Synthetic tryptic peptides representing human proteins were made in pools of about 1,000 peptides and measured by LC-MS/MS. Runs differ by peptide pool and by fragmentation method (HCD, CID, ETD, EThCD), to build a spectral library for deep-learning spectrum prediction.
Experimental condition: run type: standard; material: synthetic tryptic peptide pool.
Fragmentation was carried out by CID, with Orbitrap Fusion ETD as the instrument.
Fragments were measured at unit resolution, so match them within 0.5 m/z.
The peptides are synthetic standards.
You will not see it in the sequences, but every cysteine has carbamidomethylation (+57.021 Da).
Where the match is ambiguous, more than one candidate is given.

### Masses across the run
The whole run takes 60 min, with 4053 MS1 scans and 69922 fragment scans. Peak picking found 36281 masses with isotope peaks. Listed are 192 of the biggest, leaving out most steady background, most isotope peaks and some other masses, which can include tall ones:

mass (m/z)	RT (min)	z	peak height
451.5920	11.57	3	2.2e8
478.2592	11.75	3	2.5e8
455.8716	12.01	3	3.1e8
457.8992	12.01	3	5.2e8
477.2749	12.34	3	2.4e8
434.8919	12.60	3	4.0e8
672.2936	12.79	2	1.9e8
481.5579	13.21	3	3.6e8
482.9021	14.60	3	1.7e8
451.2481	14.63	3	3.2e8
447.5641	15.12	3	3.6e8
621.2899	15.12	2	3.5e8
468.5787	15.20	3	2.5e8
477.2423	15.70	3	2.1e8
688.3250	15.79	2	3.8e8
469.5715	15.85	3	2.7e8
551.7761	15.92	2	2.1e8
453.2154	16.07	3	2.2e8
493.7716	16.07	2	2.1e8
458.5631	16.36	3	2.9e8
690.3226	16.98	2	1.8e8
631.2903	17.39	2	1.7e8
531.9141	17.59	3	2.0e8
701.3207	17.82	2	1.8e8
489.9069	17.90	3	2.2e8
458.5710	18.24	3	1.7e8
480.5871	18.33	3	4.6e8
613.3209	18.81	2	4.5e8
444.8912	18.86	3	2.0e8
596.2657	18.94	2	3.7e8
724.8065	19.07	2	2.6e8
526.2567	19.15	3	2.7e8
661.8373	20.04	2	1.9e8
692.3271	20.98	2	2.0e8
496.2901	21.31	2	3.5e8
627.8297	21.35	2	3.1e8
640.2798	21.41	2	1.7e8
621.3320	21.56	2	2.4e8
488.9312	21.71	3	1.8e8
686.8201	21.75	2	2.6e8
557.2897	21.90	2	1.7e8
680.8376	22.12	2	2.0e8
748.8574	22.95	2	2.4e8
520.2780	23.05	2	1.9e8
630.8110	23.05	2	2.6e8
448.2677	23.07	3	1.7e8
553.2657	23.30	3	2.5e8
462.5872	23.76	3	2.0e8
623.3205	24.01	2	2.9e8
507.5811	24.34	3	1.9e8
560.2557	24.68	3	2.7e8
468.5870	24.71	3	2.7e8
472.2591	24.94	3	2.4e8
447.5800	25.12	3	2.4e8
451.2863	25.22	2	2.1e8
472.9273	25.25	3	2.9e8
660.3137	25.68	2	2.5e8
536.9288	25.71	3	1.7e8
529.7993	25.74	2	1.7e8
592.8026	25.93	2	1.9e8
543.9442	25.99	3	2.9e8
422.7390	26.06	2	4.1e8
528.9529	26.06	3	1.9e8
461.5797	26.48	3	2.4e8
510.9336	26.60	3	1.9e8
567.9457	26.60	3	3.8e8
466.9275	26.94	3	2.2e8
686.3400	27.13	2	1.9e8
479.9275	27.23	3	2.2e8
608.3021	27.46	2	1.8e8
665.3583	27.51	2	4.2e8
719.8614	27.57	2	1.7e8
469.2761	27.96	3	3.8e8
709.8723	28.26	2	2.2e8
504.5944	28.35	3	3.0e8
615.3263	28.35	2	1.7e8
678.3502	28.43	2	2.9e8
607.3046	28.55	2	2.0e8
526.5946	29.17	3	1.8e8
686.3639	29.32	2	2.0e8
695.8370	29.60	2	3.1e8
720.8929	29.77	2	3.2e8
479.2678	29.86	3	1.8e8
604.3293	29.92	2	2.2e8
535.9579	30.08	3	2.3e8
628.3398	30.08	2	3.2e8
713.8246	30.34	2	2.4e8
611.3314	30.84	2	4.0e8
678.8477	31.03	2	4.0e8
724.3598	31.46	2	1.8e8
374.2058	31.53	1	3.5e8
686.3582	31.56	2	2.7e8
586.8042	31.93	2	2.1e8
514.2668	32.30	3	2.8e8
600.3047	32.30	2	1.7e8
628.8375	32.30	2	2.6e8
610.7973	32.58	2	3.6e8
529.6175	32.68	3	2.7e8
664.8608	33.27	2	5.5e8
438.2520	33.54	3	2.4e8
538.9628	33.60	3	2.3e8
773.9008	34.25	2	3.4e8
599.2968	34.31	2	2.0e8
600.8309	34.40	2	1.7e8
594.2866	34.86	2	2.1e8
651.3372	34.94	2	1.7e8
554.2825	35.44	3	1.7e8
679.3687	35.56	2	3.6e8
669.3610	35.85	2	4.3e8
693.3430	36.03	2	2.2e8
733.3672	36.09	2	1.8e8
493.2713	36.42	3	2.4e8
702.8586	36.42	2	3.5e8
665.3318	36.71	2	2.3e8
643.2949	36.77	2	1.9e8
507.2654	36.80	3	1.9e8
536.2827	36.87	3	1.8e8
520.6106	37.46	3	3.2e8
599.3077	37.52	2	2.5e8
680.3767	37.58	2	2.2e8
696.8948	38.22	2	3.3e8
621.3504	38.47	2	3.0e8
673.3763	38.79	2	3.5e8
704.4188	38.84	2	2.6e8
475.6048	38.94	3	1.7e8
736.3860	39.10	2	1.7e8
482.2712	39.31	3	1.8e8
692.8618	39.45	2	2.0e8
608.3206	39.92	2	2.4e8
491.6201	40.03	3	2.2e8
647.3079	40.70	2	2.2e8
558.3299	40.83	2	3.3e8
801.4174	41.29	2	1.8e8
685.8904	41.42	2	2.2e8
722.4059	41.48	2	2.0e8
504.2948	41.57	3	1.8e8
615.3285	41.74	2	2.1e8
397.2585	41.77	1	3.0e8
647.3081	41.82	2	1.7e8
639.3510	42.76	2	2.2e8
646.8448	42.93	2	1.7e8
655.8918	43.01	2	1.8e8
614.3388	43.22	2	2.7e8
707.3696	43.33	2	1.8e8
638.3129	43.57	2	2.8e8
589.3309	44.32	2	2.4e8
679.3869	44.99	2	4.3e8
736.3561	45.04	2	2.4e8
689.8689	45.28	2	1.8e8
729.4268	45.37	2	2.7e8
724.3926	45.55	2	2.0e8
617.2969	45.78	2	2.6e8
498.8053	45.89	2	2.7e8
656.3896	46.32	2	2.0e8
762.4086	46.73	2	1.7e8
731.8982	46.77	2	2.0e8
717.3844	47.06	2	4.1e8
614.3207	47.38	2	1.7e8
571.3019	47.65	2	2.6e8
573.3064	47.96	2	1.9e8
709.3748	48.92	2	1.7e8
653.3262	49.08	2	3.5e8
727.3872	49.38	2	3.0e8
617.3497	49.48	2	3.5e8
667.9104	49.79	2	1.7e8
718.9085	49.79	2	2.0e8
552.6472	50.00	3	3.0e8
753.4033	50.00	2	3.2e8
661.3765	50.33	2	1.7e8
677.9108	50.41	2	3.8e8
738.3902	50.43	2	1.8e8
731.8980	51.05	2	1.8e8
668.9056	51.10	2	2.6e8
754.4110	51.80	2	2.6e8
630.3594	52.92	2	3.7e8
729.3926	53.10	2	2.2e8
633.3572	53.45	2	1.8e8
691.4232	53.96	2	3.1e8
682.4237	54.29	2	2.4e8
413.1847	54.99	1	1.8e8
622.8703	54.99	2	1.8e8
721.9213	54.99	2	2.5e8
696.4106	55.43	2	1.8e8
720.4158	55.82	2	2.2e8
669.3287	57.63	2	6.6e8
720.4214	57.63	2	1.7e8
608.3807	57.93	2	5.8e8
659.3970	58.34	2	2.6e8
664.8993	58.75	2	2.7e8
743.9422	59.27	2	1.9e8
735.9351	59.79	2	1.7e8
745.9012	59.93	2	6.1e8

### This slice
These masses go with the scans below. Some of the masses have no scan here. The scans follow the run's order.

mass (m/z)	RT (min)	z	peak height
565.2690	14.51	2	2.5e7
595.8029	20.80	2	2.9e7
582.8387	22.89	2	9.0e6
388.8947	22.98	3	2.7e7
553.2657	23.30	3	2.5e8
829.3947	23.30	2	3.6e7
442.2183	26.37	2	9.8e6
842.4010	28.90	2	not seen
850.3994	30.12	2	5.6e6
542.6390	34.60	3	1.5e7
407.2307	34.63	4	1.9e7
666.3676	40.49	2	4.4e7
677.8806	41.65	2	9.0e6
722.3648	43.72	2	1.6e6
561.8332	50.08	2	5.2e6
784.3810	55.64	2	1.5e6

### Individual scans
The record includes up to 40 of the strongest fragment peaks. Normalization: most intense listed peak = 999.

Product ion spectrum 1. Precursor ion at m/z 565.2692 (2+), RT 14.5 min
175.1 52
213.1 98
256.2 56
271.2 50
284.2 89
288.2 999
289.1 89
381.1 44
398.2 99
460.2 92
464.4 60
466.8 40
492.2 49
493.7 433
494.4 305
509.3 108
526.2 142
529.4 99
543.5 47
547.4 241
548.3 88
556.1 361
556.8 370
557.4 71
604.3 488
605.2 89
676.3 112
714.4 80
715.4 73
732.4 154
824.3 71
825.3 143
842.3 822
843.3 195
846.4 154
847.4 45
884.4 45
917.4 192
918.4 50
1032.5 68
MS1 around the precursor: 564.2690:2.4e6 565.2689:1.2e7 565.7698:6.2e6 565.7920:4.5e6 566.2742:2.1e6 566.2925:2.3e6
Identified fragments: 175.1 [y1]; 288.2 [y2]; 460.2 [y4]; 547.4 [y5]; 604.3 [y6]; 732.4 [y7]; 846.4 [y8]; 917.4 [y9]; 1032.5 [y10]; 213.1 [b2]; 284.2 [b3]; 398.2 [b4]; 526.2 [b5]; 842.3 [b9]; 271.2 [y2-NH3]; 529.4 [y5-H2O]; 714.4 [y7-H2O]; 381.1 [b4-NH3]; 509.3 [b5-NH3]; 824.3 [b9-H2O]; 825.3 [b9-NH3]; 256.2 [a3]; 556.8 [precursor-H2O^2]; 548.3 [y5 iso1]; 605.2 [y6 iso1]; 843.3 [b9 iso1]; 847.4 [y8 iso1]; 918.4 [y9 iso1]
Sequence: PDANQGSGDLR
Probability correct: 0.99

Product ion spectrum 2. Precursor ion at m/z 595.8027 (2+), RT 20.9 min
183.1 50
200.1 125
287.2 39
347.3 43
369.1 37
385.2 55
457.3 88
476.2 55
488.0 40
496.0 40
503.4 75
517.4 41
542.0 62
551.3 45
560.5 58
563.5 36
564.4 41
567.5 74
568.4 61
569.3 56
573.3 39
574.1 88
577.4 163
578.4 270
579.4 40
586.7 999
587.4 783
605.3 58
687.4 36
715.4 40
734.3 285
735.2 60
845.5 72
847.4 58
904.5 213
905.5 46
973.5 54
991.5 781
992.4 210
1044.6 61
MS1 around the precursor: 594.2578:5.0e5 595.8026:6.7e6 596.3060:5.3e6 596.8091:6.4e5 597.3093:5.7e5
Identified fragments: 347.3 [y3]; 476.2 [y4]; 605.3 [y5]; 734.3 [y6]; 991.5 [y8]; 200.1 [b2]; 457.3 [b4]; 715.4 [b6]; 845.5 [y7-H2O]; 973.5 [y8-H2O]; 183.1 [b2-NH3]; 687.4 [a6]; 586.7 [precursor-H2O^2]; 735.2 [y6 iso1]; 992.4 [y8 iso1]
Sequence: KAKEEEEAEK
Probability correct: 0.95

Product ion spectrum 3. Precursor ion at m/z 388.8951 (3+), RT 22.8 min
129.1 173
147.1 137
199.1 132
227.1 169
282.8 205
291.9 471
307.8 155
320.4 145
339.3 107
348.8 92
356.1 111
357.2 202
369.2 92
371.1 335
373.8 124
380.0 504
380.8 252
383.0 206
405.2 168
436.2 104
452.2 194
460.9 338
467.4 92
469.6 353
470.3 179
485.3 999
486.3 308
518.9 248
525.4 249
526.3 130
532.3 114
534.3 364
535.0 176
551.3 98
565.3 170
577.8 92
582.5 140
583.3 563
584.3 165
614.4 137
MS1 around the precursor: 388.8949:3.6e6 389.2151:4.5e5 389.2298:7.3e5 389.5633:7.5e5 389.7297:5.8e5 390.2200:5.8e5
Identified fragments: 147.1 [y1]; 485.3 [y4]; 582.5 [y5]; 291.9 [y5^2]; 320.4 [y6^2]; 348.8 [y7^2]; 405.2 [y8^2]; 469.6 [y9^2]; 534.3 [y10^2]; 227.1 [b2]; 356.1 [b3]; 583.3 [b6]; 467.4 [y4-H2O]; 199.1 [a2]; 383.0 [precursor-H2O^3]; 486.3 [y4 iso1]; 584.3 [b6 iso1]
Sequence: PEELGGPPLKK
Probability correct: 0.99

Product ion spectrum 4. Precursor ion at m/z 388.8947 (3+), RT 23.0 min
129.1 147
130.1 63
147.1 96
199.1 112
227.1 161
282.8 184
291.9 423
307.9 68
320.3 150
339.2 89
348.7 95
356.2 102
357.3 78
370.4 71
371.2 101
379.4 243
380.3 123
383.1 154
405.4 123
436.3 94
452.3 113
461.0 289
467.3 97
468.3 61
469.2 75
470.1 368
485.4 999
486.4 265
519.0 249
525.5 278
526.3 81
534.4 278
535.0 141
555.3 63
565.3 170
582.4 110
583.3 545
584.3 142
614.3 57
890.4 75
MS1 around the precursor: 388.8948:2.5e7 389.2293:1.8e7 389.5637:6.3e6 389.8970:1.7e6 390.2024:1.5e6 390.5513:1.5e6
The same precursor as scan 3 and at about the same time. Shared peaks include that scan's y4, y5, y5^2, y6^2, y7^2, y8^2, y9^2 and y10^2.
Identified fragments: 147.1 [y1]; 485.4 [y4]; 582.4 [y5]; 291.9 [y5^2]; 320.3 [y6^2]; 348.7 [y7^2]; 405.4 [y8^2]; 470.1 [y9^2]; 534.4 [y10^2]; 227.1 [b2]; 356.2 [b3]; 469.2 [b4]; 583.3 [b6]; 890.4 [b9]; 129.1 [y1-H2O]; 370.4 [y3-H2O]; 371.2 [y3-NH3]; 467.3 [y4-H2O]; 461.0 [y9-H2O^2]; 525.5 [y10-H2O^2]; 199.1 [a2]; 555.3 [a6]; 383.1 [precursor-H2O^3]; 486.4 [y4 iso1]; 584.3 [b6 iso1]
Sequence: PEELGGPPLKK
Probability correct: 0.99

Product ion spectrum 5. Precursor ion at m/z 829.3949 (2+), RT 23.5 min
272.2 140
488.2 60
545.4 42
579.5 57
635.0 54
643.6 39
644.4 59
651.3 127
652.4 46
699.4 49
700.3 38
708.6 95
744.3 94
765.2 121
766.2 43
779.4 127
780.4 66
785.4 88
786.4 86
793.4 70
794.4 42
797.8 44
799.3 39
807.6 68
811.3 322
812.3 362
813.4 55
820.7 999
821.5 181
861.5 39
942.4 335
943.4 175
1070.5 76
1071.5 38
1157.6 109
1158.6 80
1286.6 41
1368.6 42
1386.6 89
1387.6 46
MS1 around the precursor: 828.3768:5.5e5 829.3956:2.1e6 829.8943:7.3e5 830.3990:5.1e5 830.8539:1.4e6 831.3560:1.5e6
Identified fragments: 272.2 [y2]; 488.2 [y4]; 651.3 [y5]; 779.4 [y6]; 942.4 [y7]; 1070.5 [y8]; 1157.6 [y9]; 579.5 [y9^2]; 1286.6 [y10]; 708.6 [y11^2]; 765.2 [y12^2]; 1386.6 [b11]; 699.4 [b6-NH3]; 861.5 [b7-H2O]; 1368.6 [b11-H2O]; 820.7 [precursor-H2O^2]; 652.4 [y5 iso1]; 780.4 [y6 iso1]; 943.4 [y7 iso1]; 1071.5 [y8 iso1]; 1158.6 [y9 iso1]; 1387.6 [b11 iso1]
Sequence: ELEESKYQYSEPR
Probability correct: 0.99

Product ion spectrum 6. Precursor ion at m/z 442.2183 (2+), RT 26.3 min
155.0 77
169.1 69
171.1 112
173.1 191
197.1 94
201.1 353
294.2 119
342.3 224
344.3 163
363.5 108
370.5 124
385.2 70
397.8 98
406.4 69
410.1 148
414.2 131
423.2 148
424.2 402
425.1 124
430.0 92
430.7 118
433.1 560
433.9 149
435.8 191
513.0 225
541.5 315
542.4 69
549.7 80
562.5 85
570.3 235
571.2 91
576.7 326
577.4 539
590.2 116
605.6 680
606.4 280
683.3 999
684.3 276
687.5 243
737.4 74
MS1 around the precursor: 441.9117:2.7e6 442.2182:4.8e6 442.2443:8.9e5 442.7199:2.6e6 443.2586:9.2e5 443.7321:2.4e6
Identified fragments: 294.2 [y2]; 423.2 [y3]; 570.3 [y4]; 683.3 [y5]; 342.3 [y5^2]; 201.1 [b2]; 590.2 [b5]; 737.4 [b6]; 173.1 [a2]; 433.1 [precursor-H2O^2]; 571.2 [y4 iso1]; 684.3 [y5 iso1]
Sequence: AELM[Oxidation]EFK
Probability correct: 0.99

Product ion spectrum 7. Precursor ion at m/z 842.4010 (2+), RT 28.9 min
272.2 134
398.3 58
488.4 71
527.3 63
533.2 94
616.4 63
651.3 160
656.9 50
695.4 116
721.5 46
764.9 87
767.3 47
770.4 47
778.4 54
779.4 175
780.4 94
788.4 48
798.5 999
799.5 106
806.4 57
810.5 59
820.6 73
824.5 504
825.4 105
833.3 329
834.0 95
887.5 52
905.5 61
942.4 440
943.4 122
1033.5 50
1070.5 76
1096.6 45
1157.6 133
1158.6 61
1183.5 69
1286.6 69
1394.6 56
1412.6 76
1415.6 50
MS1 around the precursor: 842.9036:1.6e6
Compared with scan 5, the neutral mass is about 26.01 Da heavier. The peaks in common include that scan's y4, y5, y6, y7, y8, y9, y10 and y12^2. Moved by the same mass: scan 5's b11 to 1412.6.
Identified fragments: 272.2 [y2]; 488.4 [y4]; 651.3 [y5]; 779.4 [y6]; 942.4 [y7]; 1070.5 [y8]; 1157.6 [y9]; 1286.6 [y10]; 1415.6 [y11]; 764.9 [y12^2]; 398.3 [b3]; 527.3 [b4]; 905.5 [b7]; 1033.5 [b8]; 1412.6 [b11]; 887.5 [b7-H2O]; 1394.6 [b11-H2O]; 833.3 [precursor-H2O^2]; 780.4 [y6 iso1]; 943.4 [y7 iso1]; 1158.6 [y9 iso1]
Sequence: [Delta:H(2)C(2)]-ELEESKYQYSEPR
Probability correct: 0.85
Not ruled out: anything else - 0.15

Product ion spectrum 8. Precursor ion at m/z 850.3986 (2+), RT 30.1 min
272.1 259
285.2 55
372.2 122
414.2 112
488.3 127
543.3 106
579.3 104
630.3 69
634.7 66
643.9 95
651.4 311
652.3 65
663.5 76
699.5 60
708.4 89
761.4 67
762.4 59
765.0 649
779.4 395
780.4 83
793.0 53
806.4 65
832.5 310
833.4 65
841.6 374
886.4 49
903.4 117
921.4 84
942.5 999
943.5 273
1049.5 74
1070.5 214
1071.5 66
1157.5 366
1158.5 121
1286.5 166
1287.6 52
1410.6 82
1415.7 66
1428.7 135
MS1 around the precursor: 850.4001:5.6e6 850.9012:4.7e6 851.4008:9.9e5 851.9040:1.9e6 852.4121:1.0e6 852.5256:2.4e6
Compared with scan 5, this peptide measures about 42.01 Da heavier. The peaks in common include that scan's y6, y7, y8, y9, y9^2, y10, y11^2 and y12^2. Shifted by that mass: that scan's b11 to 1428.7.
Identified fragments: 272.1 [y2]; 488.3 [y4]; 651.4 [y5]; 779.4 [y6]; 942.5 [y7]; 1070.5 [y8]; 1157.5 [y9]; 579.3 [y9^2]; 1286.5 [y10]; 643.9 [y10^2]; 1415.7 [y11]; 708.4 [y11^2]; 765.0 [y12^2]; 285.2 [b2]; 414.2 [b3]; 543.3 [b4]; 630.3 [b5]; 921.4 [b7]; 1049.5 [b8]; 1428.7 [b11]; 761.4 [y6-H2O]; 699.5 [y11-H2O^2]; 903.4 [b7-H2O]; 1410.6 [b11-H2O]; 841.6 [precursor-H2O^2]; 652.3 [y5 iso1]; 780.4 [y6 iso1]; 943.5 [y7 iso1]; 1071.5 [y8 iso1]; 1158.5 [y9 iso1]; 1287.6 [y10 iso1]
Sequence: [Acetyl]-ELEESKYQYSEPR
Probability correct: 0.90

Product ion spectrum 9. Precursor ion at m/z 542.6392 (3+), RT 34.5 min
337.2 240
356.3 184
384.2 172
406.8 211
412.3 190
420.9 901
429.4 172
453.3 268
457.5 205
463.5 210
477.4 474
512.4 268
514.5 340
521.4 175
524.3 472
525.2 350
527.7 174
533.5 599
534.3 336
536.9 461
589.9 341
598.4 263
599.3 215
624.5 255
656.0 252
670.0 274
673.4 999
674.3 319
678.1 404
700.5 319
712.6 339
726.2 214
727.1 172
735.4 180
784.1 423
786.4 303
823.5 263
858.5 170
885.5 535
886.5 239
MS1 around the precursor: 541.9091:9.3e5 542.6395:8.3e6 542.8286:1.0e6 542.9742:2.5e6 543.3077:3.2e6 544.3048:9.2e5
Identified fragments: 673.4 [y5]; 337.2 [y5^2]; 786.4 [y6]; 678.1 [y11^2]; 735.4 [y12^2]; 356.3 [b6^2]; 420.9 [b7^2]; 477.4 [b8^2]; 589.9 [b10^2]; 670.0 [b11^2]; 536.9 [precursor-H2O^3]; 674.3 [y5 iso1]
Sequence: RDRVLAELPQCLR
Probability correct: 0.99

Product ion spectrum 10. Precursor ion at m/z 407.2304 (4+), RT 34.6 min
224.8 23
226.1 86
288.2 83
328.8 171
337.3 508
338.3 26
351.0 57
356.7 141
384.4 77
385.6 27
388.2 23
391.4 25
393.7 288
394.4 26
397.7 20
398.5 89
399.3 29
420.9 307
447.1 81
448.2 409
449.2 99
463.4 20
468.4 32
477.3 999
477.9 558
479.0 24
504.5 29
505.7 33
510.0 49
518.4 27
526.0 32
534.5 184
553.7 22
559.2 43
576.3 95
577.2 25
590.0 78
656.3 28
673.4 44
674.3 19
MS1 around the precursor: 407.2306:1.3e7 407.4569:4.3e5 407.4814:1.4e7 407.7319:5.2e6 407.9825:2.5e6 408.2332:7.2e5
The same neutral mass as scan 9, in a different charge state and at about the same time. The peaks in common include scan 9's b6^2, b7^2, b8^2, b10^2, y5 and y5^2.
Identified fragments: 288.2 [y2]; 448.2 [y3]; 576.3 [y4]; 673.4 [y5]; 337.3 [y5^2]; 356.7 [b6^2]; 420.9 [b7^2]; 477.3 [b8^2]; 526.0 [b9^2]; 590.0 [b10^2]; 447.1 [b11^3]; 559.2 [y4-NH3]; 656.3 [y5-NH3]; 393.7 [y6^2 or b10^3]; 449.2 [y3 iso1]; 577.2 [y4 iso1]; 674.3 [y5 iso1]
Sequence: RDRVLAELPQCLR
Probability correct: 0.99

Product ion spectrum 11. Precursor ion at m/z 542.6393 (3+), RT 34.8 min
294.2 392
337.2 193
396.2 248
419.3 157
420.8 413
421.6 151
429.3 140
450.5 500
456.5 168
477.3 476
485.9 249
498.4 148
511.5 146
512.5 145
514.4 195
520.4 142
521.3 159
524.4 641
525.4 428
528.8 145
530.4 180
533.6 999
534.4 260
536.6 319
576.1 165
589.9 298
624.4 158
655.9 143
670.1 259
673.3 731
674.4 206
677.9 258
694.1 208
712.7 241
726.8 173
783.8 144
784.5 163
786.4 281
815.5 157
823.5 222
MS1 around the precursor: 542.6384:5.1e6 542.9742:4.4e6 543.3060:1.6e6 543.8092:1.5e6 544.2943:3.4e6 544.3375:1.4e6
The same precursor as scan 9 and at about the same time. The peaks in common include scan 9's b7^2, b8^2, b10^2, b11^2, y5, y5^2, y6 and y11^2.
Identified fragments: 576.1 [y4]; 673.3 [y5]; 337.2 [y5^2]; 786.4 [y6]; 677.9 [y11^2]; 420.8 [b7^2]; 477.3 [b8^2]; 589.9 [b10^2]; 670.1 [b11^2]; 536.6 [precursor-H2O^3]; 674.4 [y5 iso1]
Sequence: RDRVLAELPQCLR
Probability correct: 0.99

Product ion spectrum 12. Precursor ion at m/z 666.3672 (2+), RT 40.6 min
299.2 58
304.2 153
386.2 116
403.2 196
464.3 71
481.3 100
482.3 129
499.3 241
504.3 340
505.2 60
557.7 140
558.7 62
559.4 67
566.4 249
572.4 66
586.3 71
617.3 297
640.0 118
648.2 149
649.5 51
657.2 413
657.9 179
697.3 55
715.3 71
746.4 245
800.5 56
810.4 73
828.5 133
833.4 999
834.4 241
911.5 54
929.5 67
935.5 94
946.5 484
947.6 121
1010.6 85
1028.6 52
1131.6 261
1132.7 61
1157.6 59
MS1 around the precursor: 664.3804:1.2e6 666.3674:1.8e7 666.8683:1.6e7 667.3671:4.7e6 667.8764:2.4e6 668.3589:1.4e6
Identified fragments: 304.2 [y2]; 403.2 [y3]; 504.3 [y4]; 617.3 [y5]; 746.4 [y6]; 833.4 [y7]; 946.5 [y8]; 1131.6 [y10]; 566.4 [y10^2]; 386.2 [b4]; 499.3 [b5]; 586.3 [b6]; 715.3 [b7]; 828.5 [b8]; 1028.6 [b10]; 1157.6 [b11]; 481.3 [b5-H2O]; 482.3 [b5-NH3]; 697.3 [b7-H2O]; 810.4 [b8-H2O]; 911.5 [b9-H2O]; 1010.6 [b10-H2O]; 800.5 [a8]; 657.2 [precursor-H2O^2]; 505.2 [y4 iso1]; 834.4 [y7 iso1]; 947.6 [y8 iso1]; 1132.7 [y10 iso1]
Sequence: SLGQLSELTVER
Probability correct: 0.99

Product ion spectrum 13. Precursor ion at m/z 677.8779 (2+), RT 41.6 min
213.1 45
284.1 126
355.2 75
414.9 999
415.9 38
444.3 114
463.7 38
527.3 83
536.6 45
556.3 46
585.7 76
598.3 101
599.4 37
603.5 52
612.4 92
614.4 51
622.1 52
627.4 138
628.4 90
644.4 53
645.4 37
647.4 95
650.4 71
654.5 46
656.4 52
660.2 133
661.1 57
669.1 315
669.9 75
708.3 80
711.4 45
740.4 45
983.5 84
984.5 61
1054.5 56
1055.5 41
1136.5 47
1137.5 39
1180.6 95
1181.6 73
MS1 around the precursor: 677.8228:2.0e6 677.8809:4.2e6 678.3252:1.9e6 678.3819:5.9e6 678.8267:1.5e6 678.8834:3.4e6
Identified fragments: 444.3 [y3]; 644.4 [y5]; 414.9 [y7^2]; 213.1 [b2]; 284.1 [b3]; 355.2 [b4]; 527.3 [b6]; 598.3 [b7]; 711.4 [b8]; 1180.6 [b12]; 556.3 [y4-NH3]; 627.4 [y5-NH3]; 740.4 [y6-NH3]; 983.5 [y9-NH3]; 1054.5 [y10-NH3]; 669.1 [precursor-H2O^2]; 599.4 [b7 iso1]; 984.5 [y9-NH3 iso1]; 1055.5 [y10-NH3 iso1]; 1181.6 [b12 iso1]
Sequence: [Acetyl]-GLAAGDAIAEIRR
Probability correct: 0.90

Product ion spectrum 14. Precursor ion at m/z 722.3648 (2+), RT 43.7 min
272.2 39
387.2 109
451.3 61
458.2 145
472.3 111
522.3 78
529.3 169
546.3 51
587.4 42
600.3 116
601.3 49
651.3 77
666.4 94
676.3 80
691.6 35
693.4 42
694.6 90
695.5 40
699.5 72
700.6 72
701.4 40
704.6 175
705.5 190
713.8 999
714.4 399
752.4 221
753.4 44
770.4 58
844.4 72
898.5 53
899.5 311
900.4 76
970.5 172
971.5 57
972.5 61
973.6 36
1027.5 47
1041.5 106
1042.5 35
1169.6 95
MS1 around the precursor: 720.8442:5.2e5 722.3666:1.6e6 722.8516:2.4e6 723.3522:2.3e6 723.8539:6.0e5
Identified fragments: 272.2 [y2]; 472.3 [y4]; 600.3 [y5]; 699.5 [y6]; 770.4 [y7]; 898.5 [y8]; 1027.5 [y9]; 546.3 [b5]; 844.4 [b8]; 972.5 [b9]; 752.4 [y7-H2O]; 1041.5 [b10-H2O]; 713.8 [precursor-H2O^2]; 601.3 [y5 iso1]; 973.6 [b9 iso1]
Sequence: SSEIEQAVQSLD[Dehydrated]R
Probability correct: 0.80
Not ruled out: SSEIEQAVQS[Dehydrated]LDR - 0.05; anything else - 0.15
The peaks do not settle the modification site.

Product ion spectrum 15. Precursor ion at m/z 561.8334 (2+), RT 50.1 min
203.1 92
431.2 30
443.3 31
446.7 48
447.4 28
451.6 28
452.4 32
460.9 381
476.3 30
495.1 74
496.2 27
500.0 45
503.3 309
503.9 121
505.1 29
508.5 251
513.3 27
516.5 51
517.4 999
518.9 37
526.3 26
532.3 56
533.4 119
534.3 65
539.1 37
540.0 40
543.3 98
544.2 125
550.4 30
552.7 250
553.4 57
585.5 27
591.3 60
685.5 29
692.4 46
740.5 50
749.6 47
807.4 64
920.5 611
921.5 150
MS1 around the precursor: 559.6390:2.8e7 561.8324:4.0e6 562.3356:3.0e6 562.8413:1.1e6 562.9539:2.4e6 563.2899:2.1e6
Identified fragments: 203.1 [y2]; 431.2 [y4]; 532.3 [y5]; 591.3 [b5]; 692.4 [b6]; 807.4 [b7]; 920.5 [b8]; 460.9 [b8^2]; 517.4 [b9^2]; 740.5 [y7-H2O]; 508.5 [b9-H2O^2]; 552.7 [precursor-H2O^2]; 921.5 [b8 iso1]
Sequence: LNHLLTDILA
Probability correct: 0.99

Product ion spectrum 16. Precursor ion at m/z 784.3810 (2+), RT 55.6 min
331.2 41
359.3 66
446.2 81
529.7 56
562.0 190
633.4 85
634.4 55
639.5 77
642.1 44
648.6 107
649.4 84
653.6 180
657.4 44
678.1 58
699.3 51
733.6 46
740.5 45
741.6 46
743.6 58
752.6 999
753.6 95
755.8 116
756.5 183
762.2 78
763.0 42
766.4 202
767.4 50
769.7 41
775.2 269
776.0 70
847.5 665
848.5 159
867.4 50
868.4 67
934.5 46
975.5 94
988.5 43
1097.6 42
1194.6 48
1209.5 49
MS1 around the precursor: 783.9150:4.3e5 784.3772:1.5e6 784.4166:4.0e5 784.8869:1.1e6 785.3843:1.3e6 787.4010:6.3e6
Identified fragments: 699.3 [y7]; 1209.5 [y15]; 657.4 [b8]; 868.4 [b11]; 775.2 [precursor-H2O^2]
Sequence: DELAGGGGGGPGMAAPPR with an M+1 precursor
Probability correct: 0.30
Not ruled out: DEELFQM[Oxidation]QIRDK - 0.05; anything else - 0.65
The fragments do not clearly separate these candidates.

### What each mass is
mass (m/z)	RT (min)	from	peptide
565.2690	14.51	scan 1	PDANQGSGDLR
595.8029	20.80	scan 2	KAKEEEEAEK
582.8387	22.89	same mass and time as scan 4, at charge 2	PEELGGPPLKK
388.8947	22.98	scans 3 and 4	PEELGGPPLKK
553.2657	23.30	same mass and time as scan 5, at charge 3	ELEESKYQYSEPR
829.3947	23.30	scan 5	ELEESKYQYSEPR
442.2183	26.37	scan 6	AELM[Oxidation]EFK
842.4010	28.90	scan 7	[Delta:H(2)C(2)]-ELEESKYQYSEPR
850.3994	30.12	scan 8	[Acetyl]-ELEESKYQYSEPR
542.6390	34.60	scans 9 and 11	RDRVLAELPQCLR
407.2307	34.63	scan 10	RDRVLAELPQCLR
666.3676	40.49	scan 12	SLGQLSELTVER
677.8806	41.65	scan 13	[Acetyl]-GLAAGDAIAEIRR
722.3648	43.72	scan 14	SSEIEQAVQSLD[Dehydrated]R (site uncertain)
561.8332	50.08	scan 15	LNHLLTDILA
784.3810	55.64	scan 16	DELAGGGGGGPGMAAPPR with an M+1 precursor (only a guess)